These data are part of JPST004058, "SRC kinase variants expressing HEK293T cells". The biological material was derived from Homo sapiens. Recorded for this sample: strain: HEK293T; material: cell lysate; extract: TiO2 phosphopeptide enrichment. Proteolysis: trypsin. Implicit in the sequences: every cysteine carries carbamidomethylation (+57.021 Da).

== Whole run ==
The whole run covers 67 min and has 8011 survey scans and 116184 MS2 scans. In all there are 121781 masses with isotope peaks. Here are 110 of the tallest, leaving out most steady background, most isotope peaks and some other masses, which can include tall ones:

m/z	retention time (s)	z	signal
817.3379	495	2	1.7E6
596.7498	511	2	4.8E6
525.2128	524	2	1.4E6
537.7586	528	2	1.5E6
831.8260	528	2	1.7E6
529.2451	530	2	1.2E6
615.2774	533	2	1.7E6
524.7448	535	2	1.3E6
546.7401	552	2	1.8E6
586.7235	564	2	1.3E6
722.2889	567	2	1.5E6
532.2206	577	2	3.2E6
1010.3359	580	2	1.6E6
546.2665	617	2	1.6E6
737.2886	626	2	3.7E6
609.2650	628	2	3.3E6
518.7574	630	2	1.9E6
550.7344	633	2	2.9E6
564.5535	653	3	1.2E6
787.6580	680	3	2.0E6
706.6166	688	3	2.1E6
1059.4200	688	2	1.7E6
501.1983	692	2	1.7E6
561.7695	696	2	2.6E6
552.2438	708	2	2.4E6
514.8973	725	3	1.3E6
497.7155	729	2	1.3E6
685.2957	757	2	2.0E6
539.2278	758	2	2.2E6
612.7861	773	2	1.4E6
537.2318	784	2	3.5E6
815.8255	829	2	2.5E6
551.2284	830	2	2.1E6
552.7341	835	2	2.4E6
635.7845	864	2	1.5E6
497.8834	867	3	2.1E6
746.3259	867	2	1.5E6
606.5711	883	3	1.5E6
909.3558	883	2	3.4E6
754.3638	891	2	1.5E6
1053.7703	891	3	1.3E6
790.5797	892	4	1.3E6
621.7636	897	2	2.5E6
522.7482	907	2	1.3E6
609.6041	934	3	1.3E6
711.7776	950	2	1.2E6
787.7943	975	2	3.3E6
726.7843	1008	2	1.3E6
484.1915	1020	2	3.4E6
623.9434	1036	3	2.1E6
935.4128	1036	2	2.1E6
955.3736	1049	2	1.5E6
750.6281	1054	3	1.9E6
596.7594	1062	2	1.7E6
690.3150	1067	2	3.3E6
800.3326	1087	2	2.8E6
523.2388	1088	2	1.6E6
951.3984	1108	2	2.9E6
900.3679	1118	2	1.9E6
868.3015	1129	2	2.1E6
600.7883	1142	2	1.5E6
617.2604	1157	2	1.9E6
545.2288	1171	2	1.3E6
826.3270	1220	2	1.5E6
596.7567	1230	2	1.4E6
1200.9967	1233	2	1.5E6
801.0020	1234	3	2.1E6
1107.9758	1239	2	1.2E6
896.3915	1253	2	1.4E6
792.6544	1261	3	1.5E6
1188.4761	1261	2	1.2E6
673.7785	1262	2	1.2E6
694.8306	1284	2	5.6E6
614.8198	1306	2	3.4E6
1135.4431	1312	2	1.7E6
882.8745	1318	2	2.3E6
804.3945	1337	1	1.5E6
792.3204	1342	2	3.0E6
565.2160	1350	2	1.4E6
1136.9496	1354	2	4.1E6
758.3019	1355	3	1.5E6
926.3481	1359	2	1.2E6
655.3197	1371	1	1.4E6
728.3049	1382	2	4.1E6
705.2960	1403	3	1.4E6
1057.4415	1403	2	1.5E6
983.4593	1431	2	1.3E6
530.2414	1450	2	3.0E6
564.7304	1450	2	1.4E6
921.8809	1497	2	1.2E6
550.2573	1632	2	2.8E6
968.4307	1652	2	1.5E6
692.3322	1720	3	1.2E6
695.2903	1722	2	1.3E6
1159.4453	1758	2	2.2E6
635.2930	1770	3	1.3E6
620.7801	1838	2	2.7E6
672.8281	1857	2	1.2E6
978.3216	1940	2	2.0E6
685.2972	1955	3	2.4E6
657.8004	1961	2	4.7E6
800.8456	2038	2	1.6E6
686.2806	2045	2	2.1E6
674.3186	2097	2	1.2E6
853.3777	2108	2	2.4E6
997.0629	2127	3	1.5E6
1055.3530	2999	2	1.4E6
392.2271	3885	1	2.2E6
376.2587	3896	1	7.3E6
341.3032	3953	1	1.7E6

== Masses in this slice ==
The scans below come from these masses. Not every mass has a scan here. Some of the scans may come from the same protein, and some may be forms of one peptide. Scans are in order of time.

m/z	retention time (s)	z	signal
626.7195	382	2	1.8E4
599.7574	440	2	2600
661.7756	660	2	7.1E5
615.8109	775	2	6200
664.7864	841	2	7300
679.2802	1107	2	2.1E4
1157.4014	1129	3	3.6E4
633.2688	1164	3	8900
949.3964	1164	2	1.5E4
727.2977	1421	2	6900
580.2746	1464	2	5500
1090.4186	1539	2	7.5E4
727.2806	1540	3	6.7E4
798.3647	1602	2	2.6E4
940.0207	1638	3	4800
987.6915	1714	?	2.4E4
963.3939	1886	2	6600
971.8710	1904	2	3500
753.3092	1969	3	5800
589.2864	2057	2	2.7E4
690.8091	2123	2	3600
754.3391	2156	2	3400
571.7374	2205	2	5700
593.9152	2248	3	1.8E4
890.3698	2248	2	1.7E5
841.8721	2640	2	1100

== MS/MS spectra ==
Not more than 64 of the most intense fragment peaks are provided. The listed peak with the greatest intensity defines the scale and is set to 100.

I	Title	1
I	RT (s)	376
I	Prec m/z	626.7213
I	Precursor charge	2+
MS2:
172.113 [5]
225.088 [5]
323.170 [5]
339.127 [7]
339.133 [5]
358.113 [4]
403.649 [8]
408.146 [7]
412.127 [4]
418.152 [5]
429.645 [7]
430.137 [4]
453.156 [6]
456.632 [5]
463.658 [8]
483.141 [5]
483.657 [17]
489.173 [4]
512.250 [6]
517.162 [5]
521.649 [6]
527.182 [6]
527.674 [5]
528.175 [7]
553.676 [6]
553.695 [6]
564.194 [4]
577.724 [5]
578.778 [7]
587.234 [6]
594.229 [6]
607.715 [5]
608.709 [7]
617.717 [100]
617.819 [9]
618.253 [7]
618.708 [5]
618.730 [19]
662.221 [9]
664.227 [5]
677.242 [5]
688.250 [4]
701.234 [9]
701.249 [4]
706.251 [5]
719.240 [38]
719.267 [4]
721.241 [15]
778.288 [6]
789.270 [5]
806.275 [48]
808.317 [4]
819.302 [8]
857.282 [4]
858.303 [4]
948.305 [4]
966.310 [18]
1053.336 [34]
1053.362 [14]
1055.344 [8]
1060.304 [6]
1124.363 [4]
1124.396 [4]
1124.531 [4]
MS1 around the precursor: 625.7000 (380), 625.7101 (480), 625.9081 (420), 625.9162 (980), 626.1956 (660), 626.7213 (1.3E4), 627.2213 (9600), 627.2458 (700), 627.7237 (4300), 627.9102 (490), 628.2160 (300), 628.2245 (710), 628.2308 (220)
Peptide call: QASCSGDEY(ph)R 99%
Explained peaks: 418.152 [y2]; 430.137 [b4-NH3]; 483.657 [y7++]; 517.162 [b5-NH3]; 553.676 [y9-H2O++]; 577.724 [precursor-H3PO4++]; 617.717 [precursor-H2O++]; 662.221 [y4]; 701.234 [y5-H2O]; 706.251 [b7]; 719.240 [y5]; 806.275 [y6]; 948.305 [y7-H2O]; 966.310 [y7]; 1053.336 [y8]; 1060.304 [b9-H2O]; 1124.363 [y9]

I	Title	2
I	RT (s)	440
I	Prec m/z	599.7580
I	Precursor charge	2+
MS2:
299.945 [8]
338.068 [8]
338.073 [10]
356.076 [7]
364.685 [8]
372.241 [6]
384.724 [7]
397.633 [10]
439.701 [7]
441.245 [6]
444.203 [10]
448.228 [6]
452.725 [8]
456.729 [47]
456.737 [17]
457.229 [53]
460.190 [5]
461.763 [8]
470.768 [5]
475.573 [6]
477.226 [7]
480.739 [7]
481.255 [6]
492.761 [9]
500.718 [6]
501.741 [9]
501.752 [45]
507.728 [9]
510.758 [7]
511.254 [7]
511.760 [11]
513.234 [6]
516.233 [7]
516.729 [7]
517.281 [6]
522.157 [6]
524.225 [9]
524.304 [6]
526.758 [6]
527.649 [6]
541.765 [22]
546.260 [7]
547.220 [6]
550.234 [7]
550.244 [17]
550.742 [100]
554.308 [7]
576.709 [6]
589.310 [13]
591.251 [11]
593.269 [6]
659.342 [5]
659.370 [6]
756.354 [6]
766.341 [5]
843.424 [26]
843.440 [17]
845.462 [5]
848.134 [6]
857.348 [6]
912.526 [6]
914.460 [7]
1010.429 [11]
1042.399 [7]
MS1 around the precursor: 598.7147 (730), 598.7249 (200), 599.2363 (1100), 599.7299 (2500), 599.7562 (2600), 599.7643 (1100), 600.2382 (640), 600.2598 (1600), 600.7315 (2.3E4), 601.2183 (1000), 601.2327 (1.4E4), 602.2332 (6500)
Peptide call: STS(ph)PSAAGGQQK 85%
Explained peaks: 338.073 [b3-H2O]; 364.685 [y8-H2O++]; 456.729 [y10-H3PO4++]; 457.229 [y10-H3PO4++ 13C]; 513.234 [b6-H3PO4]; 517.281 [y5]; 522.157 [b5-H2O]; 591.251 [precursor-NH3++]; 659.342 [y7]; 843.424 [y9]; 1010.429 [y10]

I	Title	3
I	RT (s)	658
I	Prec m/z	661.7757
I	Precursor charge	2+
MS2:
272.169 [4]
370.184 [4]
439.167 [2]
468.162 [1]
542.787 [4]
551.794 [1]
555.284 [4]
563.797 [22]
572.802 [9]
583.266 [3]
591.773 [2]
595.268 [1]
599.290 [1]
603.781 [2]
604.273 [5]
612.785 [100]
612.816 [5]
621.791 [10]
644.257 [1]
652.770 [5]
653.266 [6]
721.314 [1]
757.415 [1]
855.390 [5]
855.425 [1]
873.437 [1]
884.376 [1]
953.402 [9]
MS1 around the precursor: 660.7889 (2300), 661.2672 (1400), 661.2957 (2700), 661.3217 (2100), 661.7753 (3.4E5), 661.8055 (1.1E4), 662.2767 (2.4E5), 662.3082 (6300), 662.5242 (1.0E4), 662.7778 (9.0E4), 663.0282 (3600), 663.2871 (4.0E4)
Peptide call: SRGS(ph)PRYS(ph)PR 70%; or S(ph)RGSPRYS(ph)PR 20%
The fragments leave the site open.
Explained peaks (best match): 272.169 [y2]; 370.184 [b4-H3PO4]; 439.167 [y3]; 468.162 [b4]; 612.785 [precursor-H3PO4++]; 652.770 [precursor-H2O++]; 653.266 [precursor-NH3++]; 721.314 [b6]; 757.415 [y6-H3PO4]; 855.390 [y6]; 884.376 [b7]; 953.402 [b8-H3PO4]

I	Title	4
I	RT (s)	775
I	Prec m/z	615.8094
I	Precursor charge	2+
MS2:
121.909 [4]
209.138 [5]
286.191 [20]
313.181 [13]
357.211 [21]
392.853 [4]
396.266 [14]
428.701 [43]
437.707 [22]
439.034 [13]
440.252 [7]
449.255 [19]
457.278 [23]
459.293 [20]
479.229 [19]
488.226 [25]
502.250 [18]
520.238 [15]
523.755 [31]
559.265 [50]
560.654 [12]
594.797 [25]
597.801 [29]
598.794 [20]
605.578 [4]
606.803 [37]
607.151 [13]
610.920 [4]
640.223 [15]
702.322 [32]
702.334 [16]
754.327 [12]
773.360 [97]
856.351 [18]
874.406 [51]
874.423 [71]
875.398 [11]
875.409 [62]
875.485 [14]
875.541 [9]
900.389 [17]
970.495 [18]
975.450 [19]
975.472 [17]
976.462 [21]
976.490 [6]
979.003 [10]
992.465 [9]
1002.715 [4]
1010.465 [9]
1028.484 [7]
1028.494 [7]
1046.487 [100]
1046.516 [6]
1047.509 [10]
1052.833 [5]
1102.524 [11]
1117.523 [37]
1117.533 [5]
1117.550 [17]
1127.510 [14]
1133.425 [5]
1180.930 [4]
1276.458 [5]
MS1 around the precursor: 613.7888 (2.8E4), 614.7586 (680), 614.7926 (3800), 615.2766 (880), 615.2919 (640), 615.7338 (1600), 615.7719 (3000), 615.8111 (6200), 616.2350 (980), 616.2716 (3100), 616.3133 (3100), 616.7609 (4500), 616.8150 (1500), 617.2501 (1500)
Peptide call: IAATTAY(ph)SKPK 99%
Explained peaks: 357.211 [b4]; 428.701 [y7-H2O++]; 437.707 [y7++]; 440.252 [b5-H2O]; 459.293 [y4]; 479.229 [y8-H2O++]; 488.226 [y8++]; 523.755 [y9++]; 559.265 [y10++]; 606.803 [precursor-H2O++]; 702.322 [y5]; 754.327 [b7-H2O]; 773.360 [y6]; 874.406 [y7]; 975.450 [y8]; 976.462 [y8 13C]; 1028.484 [y9-H2O]; 1046.487 [y9]; 1117.533 [y10]

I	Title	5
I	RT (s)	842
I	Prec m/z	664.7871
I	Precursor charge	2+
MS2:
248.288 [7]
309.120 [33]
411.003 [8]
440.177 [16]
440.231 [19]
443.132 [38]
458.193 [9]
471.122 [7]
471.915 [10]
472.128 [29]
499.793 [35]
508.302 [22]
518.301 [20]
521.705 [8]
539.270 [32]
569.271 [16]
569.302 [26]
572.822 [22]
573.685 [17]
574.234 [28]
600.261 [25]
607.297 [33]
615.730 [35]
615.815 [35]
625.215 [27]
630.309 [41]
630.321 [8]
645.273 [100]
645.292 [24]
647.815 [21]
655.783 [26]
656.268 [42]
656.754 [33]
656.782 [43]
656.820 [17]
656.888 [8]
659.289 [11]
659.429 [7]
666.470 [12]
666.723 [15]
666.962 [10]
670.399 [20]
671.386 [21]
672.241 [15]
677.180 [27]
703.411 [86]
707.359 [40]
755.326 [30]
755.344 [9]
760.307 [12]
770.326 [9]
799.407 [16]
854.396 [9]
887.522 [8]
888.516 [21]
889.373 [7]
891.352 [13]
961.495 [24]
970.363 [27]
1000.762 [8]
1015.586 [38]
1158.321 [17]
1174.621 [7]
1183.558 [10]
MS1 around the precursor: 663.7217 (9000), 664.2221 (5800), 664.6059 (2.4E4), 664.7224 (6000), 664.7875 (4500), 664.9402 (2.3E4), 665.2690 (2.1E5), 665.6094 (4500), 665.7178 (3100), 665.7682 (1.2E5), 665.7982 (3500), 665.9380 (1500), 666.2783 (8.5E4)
Peptide call: PRDAEDAVY(ph)GR 98%
Explained peaks: 440.231 [b4]; 569.271 [b5]; 574.234 [y4]; 645.273 [y5]; 655.783 [precursor-H2O++]; 656.268 [precursor-NH3++]; 755.326 [b7]; 760.307 [y6]; 854.396 [b8]

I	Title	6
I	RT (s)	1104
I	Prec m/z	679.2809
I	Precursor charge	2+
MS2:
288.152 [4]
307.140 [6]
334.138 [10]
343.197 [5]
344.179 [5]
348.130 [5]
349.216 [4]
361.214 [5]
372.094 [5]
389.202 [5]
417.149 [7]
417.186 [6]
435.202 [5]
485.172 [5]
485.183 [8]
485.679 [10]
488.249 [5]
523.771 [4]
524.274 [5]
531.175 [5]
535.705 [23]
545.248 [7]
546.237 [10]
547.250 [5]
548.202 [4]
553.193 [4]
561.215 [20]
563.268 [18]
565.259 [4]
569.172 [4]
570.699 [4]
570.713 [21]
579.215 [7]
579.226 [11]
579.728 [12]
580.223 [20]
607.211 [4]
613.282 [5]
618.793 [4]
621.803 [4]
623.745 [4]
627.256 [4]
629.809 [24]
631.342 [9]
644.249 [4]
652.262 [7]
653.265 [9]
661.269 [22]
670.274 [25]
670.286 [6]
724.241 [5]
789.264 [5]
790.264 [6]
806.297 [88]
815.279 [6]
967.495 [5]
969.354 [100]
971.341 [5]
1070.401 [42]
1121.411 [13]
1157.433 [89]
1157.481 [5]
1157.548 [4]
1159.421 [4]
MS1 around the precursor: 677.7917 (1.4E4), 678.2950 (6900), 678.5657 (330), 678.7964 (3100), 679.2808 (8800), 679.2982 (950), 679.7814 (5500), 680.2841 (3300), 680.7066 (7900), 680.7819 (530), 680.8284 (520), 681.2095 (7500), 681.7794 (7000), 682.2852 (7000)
Peptide call: SLSTYY(ph)QQCK 99%
Explained peaks: 288.152 [b3]; 307.140 [y2]; 372.094 [internal Y(ph)Q]; 389.202 [b4]; 435.202 [y3]; 485.183 [y6++]; 535.705 [y7++]; 545.248 [y4-H2O]; 546.237 [y4-NH3]; 563.268 [y4]; 570.713 [y8-NH3++]; 579.215 [y8++]; 627.256 [y9-NH3++]; 670.274 [precursor-H2O++]; 789.264 [y5-NH3]; 806.297 [y5]; 969.354 [y6]; 1070.401 [y7]; 1157.433 [y8]

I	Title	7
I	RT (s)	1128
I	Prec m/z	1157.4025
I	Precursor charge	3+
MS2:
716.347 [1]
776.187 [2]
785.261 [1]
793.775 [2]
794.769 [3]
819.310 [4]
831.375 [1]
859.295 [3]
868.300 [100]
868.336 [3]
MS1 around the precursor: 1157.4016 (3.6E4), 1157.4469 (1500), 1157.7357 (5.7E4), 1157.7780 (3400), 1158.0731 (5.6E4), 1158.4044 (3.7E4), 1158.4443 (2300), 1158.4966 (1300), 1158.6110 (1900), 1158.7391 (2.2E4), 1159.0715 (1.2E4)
Peptide call: none found

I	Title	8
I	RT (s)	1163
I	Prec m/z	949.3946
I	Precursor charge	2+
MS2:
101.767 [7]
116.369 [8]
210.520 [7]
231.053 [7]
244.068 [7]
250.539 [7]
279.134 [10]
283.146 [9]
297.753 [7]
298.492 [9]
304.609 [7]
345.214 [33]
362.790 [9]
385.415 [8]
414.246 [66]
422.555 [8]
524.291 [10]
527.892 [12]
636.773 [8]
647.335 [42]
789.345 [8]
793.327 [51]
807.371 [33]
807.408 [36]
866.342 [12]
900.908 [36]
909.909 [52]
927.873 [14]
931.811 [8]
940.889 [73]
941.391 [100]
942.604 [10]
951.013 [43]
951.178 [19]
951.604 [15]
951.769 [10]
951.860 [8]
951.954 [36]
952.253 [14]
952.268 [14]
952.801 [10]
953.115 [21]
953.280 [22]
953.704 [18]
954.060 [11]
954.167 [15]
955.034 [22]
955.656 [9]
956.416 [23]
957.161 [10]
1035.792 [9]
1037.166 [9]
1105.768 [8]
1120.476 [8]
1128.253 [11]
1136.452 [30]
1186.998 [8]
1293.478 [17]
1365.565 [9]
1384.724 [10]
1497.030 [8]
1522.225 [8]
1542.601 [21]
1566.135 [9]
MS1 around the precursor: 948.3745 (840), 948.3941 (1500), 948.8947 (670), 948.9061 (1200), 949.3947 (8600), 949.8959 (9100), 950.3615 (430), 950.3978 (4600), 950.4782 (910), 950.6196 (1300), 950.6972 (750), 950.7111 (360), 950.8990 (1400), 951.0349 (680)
Peptide call: RAETFAGY(ph)DCTNSPTK 85%
Explained peaks: 345.214 [y3]; 647.335 [y6]; 789.345 [y7-H2O]; 807.371 [y7]; 940.889 [precursor-NH3++]; 941.391 [precursor-NH3++ 13C]; 1293.478 [y11]

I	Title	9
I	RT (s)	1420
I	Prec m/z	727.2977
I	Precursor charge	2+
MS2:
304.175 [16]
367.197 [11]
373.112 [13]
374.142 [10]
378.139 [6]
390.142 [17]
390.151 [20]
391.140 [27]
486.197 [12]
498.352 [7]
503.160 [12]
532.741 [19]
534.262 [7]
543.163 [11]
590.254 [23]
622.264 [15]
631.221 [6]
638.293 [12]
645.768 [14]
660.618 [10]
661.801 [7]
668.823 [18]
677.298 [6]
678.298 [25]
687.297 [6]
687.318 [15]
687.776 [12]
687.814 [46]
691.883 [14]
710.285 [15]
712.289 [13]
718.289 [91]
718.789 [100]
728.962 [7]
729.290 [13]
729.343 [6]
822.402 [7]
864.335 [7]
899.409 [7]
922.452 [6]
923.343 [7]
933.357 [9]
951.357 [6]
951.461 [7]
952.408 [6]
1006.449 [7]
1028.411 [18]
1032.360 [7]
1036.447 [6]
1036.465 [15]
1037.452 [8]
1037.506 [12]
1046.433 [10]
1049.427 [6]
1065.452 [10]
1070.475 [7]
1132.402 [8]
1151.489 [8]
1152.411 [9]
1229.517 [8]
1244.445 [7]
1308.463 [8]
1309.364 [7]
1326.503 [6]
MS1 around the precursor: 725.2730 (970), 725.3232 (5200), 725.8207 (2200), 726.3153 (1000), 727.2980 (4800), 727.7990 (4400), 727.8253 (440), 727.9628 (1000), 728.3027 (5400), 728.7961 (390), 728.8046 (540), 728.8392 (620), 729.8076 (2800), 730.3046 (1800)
Peptide call: RFTEY(ph)SSLY(ph)K 98%
Explained peaks: 304.175 [b2]; 373.112 [y2-NH3]; 390.142 [y2]; 486.197 [y3-NH3]; 534.262 [b4]; 590.254 [y4]; 677.298 [y5]; 678.298 [precursor-H3PO4++]; 718.289 [precursor-H2O++]; 718.789 [precursor-NH3++]; 864.335 [b6]; 933.357 [b7-H2O]; 951.357 [b7]; 1046.433 [b8-H2O]; 1132.402 [y8-H2O]

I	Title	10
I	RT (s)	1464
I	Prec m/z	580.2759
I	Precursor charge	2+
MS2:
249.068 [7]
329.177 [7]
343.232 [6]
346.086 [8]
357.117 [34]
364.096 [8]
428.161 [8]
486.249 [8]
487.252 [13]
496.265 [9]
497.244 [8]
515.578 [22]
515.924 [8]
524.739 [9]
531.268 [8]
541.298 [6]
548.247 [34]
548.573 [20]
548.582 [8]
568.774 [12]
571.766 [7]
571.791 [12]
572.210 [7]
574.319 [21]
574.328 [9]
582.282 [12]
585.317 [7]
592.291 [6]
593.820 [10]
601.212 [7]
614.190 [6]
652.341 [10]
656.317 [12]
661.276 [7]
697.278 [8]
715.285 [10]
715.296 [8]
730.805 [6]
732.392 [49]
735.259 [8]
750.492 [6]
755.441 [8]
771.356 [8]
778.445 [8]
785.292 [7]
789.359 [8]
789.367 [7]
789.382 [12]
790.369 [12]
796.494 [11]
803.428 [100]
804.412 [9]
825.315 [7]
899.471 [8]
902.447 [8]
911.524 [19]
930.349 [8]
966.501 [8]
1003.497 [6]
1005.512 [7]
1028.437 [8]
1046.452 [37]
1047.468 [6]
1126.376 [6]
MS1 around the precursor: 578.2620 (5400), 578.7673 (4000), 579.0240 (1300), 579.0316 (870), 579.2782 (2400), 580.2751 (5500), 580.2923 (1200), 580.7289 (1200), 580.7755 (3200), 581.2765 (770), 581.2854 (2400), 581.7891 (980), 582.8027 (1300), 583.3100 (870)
Peptide call: IY(ph)AGTGALEGK 90%
Explained peaks: 329.177 [y7-H2O++]; 357.117 [b2]; 428.161 [b3]; 571.766 [precursor-NH3++]; 574.319 [y6]; 732.392 [y8]; 803.428 [y9]; 1028.437 [y10-H2O]; 1046.452 [y10]
Probable co-eluting peptide: GVTIKPTVDDD, charge 2, m/z 580.30; its peaks: 364.096 [y3]; 789.367 [y7]; 796.494 [b8]; 902.447 [y8]; 911.524 [b9]; 1003.497 [y9]

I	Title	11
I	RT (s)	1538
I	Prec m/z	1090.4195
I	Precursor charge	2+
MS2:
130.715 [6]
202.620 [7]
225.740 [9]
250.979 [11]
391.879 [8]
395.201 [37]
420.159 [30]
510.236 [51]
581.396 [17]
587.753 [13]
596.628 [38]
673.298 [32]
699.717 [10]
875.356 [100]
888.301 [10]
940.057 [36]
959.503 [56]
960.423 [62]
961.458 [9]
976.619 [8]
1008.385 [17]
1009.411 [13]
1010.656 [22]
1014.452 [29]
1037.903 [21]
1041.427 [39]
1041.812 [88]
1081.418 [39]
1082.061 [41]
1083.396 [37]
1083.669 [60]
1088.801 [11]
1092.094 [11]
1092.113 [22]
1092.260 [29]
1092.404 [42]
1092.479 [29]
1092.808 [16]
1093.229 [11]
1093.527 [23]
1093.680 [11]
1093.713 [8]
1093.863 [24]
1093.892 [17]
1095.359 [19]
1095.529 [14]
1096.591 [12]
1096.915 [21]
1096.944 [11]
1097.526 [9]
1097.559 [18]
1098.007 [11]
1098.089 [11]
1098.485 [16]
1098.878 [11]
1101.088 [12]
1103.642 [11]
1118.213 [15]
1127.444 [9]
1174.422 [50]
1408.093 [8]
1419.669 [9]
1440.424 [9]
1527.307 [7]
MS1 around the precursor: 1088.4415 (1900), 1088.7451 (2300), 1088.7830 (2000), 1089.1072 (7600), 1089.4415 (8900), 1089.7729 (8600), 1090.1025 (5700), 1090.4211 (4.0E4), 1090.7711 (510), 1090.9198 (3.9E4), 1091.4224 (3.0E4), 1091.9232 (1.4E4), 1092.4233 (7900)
Peptide call: DAEDAVYGRDGY(ph)DYDGYR 85%; or DAEDAVY(ph)GRDGYDYDGYR 5%
The fragments leave the site open.
Explained peaks (best match): 395.201 [y3]; 510.236 [y4]; 673.298 [y5]; 875.356 [y14++]; 960.423 [b9-NH3]; 1041.427 [precursor-H3PO4++]; 1081.418 [precursor-H2O++]; 1092.479 [b10]

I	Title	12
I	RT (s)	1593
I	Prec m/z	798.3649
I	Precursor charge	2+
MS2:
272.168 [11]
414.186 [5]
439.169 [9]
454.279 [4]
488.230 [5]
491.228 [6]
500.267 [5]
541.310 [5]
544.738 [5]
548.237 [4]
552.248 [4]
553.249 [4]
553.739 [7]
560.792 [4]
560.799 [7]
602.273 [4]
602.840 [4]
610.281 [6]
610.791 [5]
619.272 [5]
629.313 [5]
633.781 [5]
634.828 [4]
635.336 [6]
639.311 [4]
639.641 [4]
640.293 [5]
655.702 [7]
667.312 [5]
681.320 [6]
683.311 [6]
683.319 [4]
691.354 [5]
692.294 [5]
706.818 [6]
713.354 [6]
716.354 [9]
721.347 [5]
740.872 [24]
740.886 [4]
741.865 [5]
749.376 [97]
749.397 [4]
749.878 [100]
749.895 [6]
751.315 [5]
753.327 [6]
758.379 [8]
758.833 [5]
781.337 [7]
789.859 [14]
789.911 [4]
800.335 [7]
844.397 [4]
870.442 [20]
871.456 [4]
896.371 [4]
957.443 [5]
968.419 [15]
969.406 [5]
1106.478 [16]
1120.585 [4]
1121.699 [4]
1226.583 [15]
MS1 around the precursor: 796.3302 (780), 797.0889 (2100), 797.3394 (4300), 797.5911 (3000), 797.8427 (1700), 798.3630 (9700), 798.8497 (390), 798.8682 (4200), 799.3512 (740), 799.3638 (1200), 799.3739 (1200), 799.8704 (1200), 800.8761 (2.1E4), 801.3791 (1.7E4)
Peptide call: TEFLHSQNSLS(ph)PR 99%
Explained peaks: 272.168 [y2]; 439.169 [y3]; 454.279 [y4-H3PO4]; 541.310 [y5-H3PO4]; 552.248 [y4]; 553.249 [y9++]; 560.799 [y10-H3PO4++]; 683.319 [y11++]; 749.376 [precursor-H3PO4++]; 749.878 [precursor-H3PO4++ 13C]; 753.327 [y6]; 789.859 [precursor-NH3++]; 870.442 [y8-H3PO4]; 957.443 [b8]; 968.419 [y8]; 1120.585 [y10-H3PO4]; 1226.583 [b11-H3PO4]

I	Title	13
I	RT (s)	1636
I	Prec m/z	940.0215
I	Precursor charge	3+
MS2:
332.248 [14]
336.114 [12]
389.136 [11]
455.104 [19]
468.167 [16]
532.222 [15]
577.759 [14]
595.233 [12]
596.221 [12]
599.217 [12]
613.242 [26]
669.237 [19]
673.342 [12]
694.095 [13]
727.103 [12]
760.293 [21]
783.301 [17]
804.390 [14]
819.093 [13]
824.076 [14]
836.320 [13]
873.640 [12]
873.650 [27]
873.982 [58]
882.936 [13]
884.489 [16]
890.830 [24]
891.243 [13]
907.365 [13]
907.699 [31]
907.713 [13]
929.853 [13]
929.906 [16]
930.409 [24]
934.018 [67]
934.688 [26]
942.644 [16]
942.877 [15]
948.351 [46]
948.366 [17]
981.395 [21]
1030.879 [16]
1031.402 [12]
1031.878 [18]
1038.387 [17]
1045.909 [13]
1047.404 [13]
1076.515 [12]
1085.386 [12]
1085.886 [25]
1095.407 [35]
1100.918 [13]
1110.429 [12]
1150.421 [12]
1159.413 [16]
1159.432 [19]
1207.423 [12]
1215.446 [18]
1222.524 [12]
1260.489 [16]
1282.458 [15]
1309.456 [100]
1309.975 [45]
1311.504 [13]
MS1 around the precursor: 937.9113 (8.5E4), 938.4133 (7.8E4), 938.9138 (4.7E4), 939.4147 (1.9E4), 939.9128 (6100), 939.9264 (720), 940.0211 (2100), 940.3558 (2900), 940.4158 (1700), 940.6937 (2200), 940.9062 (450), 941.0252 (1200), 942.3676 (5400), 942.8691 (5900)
Peptide call: SIGDEEEYDTDEIDSSSMS(ph)DDDRK 20%; or SIGDEEEYDTDEIDSSS(ph)MSDDDRK 15%; or SIGDEEEYDTDEIDS(ph)SSMSDDDRK 10%; or SIGDEEEYDTDEIDSS(ph)SMSDDDRK 10%
The fragments leave the site open.
Explained peaks (best match): 613.242 [b6-H2O]; 760.293 [b7]; 890.830 [y15++]; 907.365 [precursor-H3PO4+++]; 907.699 [precursor-H3PO4+++ 13C]; 934.018 [precursor-H2O+++]; 948.351 [y16++]; 1038.387 [b9]; 1085.386 [y18-H2O++]; 1085.886 [y18-NH3++]; 1150.421 [y19-NH3++]; 1207.423 [y10]; 1260.489 [y22-H3PO4++]; 1309.456 [y22++]

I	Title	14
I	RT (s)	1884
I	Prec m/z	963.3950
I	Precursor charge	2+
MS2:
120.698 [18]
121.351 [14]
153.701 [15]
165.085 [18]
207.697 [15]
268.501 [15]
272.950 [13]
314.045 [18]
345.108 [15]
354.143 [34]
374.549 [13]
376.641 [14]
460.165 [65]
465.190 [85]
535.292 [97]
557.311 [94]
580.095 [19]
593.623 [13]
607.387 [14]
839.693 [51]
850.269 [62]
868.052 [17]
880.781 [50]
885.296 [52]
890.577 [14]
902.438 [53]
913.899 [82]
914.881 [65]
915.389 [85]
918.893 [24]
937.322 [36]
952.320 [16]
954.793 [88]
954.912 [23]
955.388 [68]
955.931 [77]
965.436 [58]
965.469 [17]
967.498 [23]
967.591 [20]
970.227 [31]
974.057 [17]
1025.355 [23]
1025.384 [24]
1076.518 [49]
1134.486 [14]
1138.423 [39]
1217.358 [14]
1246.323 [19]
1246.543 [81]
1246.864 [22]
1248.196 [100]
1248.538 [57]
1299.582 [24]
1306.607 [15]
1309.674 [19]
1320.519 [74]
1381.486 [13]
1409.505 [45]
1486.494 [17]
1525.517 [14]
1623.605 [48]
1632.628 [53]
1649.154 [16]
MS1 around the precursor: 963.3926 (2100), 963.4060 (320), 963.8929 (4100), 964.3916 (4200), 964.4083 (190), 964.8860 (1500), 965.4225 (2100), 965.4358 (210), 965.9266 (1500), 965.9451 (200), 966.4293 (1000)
Peptide call: VGLIGSCTNSSY(ph)EDMGR 90%
Explained peaks: 850.269 [y6]; 902.438 [b9]; 937.322 [y7]; 1076.518 [b11]; 1486.494 [y12]; 1525.517 [y13-H2O]

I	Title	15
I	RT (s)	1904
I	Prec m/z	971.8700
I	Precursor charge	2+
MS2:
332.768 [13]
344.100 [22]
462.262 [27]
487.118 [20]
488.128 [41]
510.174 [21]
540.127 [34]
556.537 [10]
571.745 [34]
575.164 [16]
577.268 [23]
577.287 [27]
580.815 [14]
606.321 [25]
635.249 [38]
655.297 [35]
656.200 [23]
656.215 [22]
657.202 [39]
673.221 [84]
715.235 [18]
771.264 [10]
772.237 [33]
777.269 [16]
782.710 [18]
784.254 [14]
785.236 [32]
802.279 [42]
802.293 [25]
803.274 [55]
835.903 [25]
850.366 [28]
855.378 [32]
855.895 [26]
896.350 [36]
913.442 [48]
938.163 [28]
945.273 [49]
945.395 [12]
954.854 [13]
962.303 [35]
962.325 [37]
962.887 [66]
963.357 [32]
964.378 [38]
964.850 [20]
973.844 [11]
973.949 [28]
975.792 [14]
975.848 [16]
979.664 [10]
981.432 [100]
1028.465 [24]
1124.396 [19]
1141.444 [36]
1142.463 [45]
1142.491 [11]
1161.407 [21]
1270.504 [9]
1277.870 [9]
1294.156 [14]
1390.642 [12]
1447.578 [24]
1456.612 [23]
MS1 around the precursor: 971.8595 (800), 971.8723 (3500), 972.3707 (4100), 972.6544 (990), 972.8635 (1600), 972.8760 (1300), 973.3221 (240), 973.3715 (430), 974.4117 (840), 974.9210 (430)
Peptide call: QY(ph)DSVECPFCDEVSK 90%
Explained peaks: 344.100 [a2]; 462.262 [y4]; 487.118 [b3]; 577.287 [y5]; 656.200 [b5-NH3]; 673.221 [b5]; 784.254 [b6-H2O]; 785.236 [b6-NH3]; 802.279 [b6]; 945.273 [b7-NH3]; 962.303 [b7]; 963.357 [precursor-NH3++]; 981.432 [y8]; 1141.444 [y9]; 1270.504 [y10]; 1456.612 [y12]

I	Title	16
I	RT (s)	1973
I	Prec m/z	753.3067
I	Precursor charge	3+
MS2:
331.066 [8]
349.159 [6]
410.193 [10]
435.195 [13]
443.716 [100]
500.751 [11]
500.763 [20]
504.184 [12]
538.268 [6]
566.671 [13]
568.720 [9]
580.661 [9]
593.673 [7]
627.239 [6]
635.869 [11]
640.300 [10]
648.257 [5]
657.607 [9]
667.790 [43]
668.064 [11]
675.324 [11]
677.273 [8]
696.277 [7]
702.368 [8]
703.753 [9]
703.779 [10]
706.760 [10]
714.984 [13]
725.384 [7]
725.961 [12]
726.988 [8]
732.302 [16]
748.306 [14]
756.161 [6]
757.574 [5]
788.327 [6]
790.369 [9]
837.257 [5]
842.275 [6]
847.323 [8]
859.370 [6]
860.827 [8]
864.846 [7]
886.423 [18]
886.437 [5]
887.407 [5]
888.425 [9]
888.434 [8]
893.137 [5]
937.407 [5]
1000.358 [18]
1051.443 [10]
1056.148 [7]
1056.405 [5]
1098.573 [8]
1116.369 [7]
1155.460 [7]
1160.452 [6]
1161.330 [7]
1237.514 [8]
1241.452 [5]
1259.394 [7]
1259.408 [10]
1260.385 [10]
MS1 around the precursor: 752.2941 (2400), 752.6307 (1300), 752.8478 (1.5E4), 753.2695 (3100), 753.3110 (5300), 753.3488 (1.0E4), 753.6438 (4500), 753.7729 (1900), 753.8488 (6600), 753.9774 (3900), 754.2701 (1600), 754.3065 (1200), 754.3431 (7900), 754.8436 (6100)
Peptide call: REDESY(ph)GY(ph)VLPNHM(ox)MLK 85%
Explained peaks: 349.159 [internal PNH]; 443.716 [y7++]; 538.268 [y4]; 580.661 [b8++]; 627.239 [internal PNHM(ox)M]; 675.324 [y5]; 842.275 [b6-H2O]; 860.827 [b13++]; 864.846 [y13++]; 886.423 [y7]; 1056.405 [b16++]; 1098.573 [y9]; 1259.408 [b9]

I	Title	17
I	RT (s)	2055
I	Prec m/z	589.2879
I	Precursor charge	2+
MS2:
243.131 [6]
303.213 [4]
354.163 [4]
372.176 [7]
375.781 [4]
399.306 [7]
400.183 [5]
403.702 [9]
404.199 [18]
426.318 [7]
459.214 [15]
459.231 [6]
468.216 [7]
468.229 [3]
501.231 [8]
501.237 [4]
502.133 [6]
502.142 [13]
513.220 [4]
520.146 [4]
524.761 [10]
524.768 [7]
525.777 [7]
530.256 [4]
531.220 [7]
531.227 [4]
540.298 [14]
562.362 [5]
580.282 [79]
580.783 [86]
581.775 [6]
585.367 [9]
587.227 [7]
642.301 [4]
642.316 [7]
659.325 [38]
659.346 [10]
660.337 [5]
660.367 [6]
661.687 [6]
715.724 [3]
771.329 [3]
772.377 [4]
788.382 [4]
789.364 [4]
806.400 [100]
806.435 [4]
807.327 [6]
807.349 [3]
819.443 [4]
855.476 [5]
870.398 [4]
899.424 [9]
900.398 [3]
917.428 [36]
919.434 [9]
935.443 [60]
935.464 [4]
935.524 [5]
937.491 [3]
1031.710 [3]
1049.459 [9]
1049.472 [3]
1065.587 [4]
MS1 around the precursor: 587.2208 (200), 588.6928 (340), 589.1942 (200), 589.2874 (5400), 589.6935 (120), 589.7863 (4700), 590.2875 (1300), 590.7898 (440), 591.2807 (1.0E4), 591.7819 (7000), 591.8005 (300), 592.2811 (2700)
Peptide call: ELEFY(ph)LRK 99%
Explained peaks: 243.131 [b2]; 303.213 [y2]; 354.163 [b3-H2O]; 372.176 [b3]; 403.702 [y5++]; 459.214 [y6-H2O++]; 468.229 [y6++]; 501.237 [b4-H2O]; 502.142 [internal EFY(ph)-H2O]; 513.220 [internal Y(ph)LR]; 520.146 [internal EFY(ph)]; 524.768 [y7++]; 540.298 [precursor-H3PO4++]; 580.282 [precursor-H2O++]; 580.783 [precursor-NH3++]; 642.301 [y4-NH3]; 659.325 [y4]; 789.364 [y5-NH3]; 806.400 [y5]; 917.428 [y6-H2O]; 935.443 [y6]

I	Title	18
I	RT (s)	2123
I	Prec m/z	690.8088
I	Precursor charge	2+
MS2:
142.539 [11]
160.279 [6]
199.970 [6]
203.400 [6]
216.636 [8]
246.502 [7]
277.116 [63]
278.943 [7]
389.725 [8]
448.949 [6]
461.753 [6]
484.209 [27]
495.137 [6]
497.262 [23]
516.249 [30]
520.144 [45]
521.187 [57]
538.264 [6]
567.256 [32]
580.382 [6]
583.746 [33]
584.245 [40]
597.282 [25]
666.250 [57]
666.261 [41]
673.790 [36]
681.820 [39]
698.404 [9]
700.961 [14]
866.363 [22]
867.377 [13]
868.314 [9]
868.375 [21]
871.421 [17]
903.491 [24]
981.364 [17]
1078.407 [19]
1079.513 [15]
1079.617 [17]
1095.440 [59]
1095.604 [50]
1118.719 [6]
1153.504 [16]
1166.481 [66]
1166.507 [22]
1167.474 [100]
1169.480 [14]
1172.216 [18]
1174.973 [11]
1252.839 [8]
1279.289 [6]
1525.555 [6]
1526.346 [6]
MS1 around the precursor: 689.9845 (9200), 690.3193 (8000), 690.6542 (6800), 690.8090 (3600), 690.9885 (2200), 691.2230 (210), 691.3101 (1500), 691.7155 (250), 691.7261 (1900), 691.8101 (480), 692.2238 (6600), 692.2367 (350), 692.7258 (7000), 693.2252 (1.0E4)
Peptide call: TLANDSIFEY(ph)K 90%
Explained peaks: 583.746 [y9++]; 584.245 [y9++ 13C]; 666.250 [y4]; 866.363 [y6]; 1078.407 [y8-NH3]; 1095.440 [y8]; 1166.481 [y9]

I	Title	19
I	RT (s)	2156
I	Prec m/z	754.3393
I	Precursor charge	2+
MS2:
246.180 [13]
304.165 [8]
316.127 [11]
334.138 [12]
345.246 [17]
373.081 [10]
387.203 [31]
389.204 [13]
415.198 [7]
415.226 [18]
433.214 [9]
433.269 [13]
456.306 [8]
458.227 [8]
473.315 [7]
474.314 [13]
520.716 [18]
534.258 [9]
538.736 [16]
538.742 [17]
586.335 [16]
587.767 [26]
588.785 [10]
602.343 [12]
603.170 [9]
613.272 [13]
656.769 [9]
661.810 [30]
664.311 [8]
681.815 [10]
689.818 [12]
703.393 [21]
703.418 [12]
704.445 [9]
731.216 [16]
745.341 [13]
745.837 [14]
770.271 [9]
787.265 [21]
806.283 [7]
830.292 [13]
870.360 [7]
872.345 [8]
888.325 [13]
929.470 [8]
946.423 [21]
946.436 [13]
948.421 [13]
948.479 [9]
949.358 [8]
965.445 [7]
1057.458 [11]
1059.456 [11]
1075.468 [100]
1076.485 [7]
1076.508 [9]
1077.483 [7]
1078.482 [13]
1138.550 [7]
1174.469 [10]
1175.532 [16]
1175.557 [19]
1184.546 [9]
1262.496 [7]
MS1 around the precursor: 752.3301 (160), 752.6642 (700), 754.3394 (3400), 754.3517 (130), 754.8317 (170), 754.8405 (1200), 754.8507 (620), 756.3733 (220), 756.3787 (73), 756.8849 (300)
Peptide call: EGFVEY(ph)TEQVVK 99%
Explained peaks: 246.180 [y2]; 304.165 [internal GFV]; 316.127 [b3-H2O]; 334.138 [b3]; 345.246 [y3]; 415.198 [b4-H2O]; 433.214 [b4]; 473.315 [y4]; 587.767 [y9++]; 602.343 [y5]; 603.170 [internal EY(ph)TE]; 689.818 [y11++]; 703.393 [y6]; 745.341 [precursor-H2O++]; 745.837 [precursor-NH3++]; 787.265 [b6-H2O]; 888.325 [b7-H2O]; 946.423 [y7]; 1057.458 [y8-H2O]; 1075.468 [y8]; 1262.496 [b10]

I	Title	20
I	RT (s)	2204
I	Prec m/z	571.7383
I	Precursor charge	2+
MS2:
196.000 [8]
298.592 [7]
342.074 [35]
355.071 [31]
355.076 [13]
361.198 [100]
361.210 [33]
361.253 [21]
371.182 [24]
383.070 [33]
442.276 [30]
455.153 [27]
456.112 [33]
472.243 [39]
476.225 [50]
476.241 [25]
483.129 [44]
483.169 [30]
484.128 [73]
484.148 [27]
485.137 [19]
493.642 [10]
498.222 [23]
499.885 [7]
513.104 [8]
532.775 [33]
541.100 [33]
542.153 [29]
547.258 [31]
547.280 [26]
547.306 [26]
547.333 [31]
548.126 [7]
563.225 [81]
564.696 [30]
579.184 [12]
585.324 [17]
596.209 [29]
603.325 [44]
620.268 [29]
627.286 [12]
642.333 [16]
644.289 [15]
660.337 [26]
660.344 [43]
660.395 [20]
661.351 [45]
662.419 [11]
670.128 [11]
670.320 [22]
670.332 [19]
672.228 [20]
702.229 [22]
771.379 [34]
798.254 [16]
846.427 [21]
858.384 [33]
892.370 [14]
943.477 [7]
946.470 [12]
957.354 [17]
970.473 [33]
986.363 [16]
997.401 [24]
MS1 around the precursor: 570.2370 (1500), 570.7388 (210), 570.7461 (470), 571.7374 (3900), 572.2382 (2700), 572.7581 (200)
Peptide call: (pyro)-QY(ph)QLADWR 99%
Explained peaks: 355.071 [b2]; 361.198 [y2]; 476.225 [y3]; 483.129 [b3]; 547.258 [y4]; 563.225 [precursor-NH3++]; 579.184 [b4-NH3]; 596.209 [b4]; 642.333 [y5-H2O]; 660.344 [y5]; 771.379 [y6-NH3]

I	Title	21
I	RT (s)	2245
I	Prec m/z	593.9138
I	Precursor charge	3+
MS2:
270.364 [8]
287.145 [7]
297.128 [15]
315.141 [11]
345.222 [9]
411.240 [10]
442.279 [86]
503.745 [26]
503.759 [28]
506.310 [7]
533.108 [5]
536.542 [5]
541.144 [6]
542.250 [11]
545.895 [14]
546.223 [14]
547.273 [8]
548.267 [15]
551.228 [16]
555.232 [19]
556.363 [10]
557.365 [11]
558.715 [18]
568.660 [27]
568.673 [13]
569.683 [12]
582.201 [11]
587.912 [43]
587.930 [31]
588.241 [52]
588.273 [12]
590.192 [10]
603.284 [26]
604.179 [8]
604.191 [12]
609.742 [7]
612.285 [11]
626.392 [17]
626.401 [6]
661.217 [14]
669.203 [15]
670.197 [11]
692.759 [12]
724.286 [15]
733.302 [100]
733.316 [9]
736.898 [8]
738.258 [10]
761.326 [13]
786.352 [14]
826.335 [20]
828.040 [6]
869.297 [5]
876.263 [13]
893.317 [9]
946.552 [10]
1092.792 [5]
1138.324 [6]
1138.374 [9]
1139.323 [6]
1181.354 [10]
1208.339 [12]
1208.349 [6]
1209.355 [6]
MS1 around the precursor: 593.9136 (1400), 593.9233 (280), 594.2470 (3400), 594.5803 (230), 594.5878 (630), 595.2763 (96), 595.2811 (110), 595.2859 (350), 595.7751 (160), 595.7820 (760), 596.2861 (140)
Peptide call: QWY(ph)ESHY(ph)ALPLGR 99%
Explained peaks: 287.145 [a2]; 315.141 [b2]; 345.222 [y3]; 442.279 [y4]; 503.745 [y8++]; 541.144 [b3-NH3]; 547.273 [y9++]; 551.228 [y12+++]; 568.673 [b7-H2O++]; 587.912 [precursor-H2O+++]; 588.241 [precursor-NH3+++]; 604.191 [b8-H2O++]; 626.401 [y6]; 661.217 [b9-NH3++]; 669.203 [b4-H2O]; 670.197 [b4-NH3]; 724.286 [y11-H2O++]; 733.302 [y11++]; 826.335 [y12++]; 1208.349 [b8-NH3]; 1209.355 [b8-NH3 13C]

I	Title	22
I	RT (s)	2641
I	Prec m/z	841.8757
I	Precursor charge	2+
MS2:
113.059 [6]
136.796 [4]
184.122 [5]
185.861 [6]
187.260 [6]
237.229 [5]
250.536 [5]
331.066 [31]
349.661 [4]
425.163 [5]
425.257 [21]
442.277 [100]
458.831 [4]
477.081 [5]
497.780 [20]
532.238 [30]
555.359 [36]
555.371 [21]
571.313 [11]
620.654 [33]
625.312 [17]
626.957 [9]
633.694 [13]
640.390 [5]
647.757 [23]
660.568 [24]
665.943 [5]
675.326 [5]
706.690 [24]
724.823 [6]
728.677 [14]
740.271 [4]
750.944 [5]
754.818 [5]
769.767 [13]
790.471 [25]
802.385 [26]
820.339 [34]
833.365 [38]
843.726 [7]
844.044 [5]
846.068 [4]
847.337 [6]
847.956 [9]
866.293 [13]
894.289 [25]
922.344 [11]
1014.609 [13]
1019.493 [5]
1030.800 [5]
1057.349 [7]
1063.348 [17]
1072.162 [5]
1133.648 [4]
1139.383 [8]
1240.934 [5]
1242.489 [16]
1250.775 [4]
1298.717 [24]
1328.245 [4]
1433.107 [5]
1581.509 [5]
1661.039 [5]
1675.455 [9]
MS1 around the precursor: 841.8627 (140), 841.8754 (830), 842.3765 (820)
Peptide call: (pyro)-QWY(ph)ESHYALPLGR 65%; or (pyro)-QWYESHY(ph)ALPLGR 15%; or (pyro)-QWYES(ph)HYALPLGR 10%
The fragments leave the site open.
Explained peaks (best match): 425.257 [y4-NH3]; 442.277 [y4]; 555.359 [y5]; 754.818 [b12++]; 833.365 [precursor-NH3++]; 866.293 [a6]; 894.289 [b6]; 1057.349 [b7]

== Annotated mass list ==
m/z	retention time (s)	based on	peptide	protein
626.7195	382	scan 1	QASCSGDEY(ph)R	PGM3
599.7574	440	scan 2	STS(ph)PSAAGGQQK	ZNF800
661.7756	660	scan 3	SRGS(ph)PRYS(ph)PR (site uncertain)	SRSF1
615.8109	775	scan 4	IAATTAY(ph)SKPK	MAP3K7
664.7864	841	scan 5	PRDAEDAVY(ph)GR	SRSF1
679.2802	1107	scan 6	SLSTYY(ph)QQCK	MAP3K7
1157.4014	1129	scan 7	no label	-
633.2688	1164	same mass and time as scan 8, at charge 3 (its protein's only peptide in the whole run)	RAETFAGY(ph)DCTNSPTK	ARHGEF18 (rests on one peptide)
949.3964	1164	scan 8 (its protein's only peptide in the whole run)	RAETFAGY(ph)DCTNSPTK	ARHGEF18 (rests on one peptide)
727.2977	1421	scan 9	RFTEY(ph)SSLY(ph)K	ZNF143 (or a close relative)
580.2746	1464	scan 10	IY(ph)AGTGALEGK	SYNJ1
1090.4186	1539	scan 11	DAEDAVYGRDGY(ph)DYDGYR (site uncertain)	SRSF1
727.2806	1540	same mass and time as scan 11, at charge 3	DAEDAVYGRDGY(ph)DYDGYR (site uncertain)	SRSF1
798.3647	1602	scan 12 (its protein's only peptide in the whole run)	TEFLHSQNSLS(ph)PR	SIPA1 (rests on one peptide)
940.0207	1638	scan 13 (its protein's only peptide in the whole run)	SIGDEEEYDTDEIDSSSMS(ph)DDDRK (only a guess)	TBC1D23, if the peptide is right (rests on one peptide)
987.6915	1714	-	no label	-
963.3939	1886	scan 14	VGLIGSCTNSSY(ph)EDMGR	ACO2
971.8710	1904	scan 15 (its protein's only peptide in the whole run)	QY(ph)DSVECPFCDEVSK	CDK9 (rests on one peptide)
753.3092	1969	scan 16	REDESY(ph)GY(ph)VLPNHM(ox)MLK	EXOSC10
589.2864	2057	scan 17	ELEFY(ph)LRK	RPS8
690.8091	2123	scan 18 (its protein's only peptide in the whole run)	TLANDSIFEY(ph)K	ZNF484 (rests on one peptide)
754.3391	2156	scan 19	EGFVEY(ph)TEQVVK	IPO5 (or a close relative)
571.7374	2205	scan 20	(pyro)-QY(ph)QLADWR	EXOSC10
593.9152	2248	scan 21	QWY(ph)ESHY(ph)ALPLGR	RPS8
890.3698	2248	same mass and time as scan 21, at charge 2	QWY(ph)ESHY(ph)ALPLGR	RPS8
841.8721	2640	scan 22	(pyro)-QWY(ph)ESHYALPLGR (site uncertain)	RPS8

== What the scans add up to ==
- Scans 3, 5 and 11: 3 peptides of Serine/arginine-rich splicing factor 1 (SRSF1, Q07955). These scans cover residues 64-83 and 231-240 of its 248 residues.
- Scans 4 and 6: 2 peptides of Mitogen-activated protein kinase kinase kinase 7 (MAP3K7, O43318). These scans cover residues 399-409 and 580-589 of its 606 residues.
- Scans 16 and 20: 2 peptides of Exosome complex component 10 (EXOSC10, Q01780). These scans cover residues 418-425 and 523-539 of its 885 residues.
- Scans 17, 21 and 22: 2 peptides of Small ribosomal subunit protein eS8 (RPS8, P62241). These scans cover residues 111-123 and 194-201 of its 208 residues.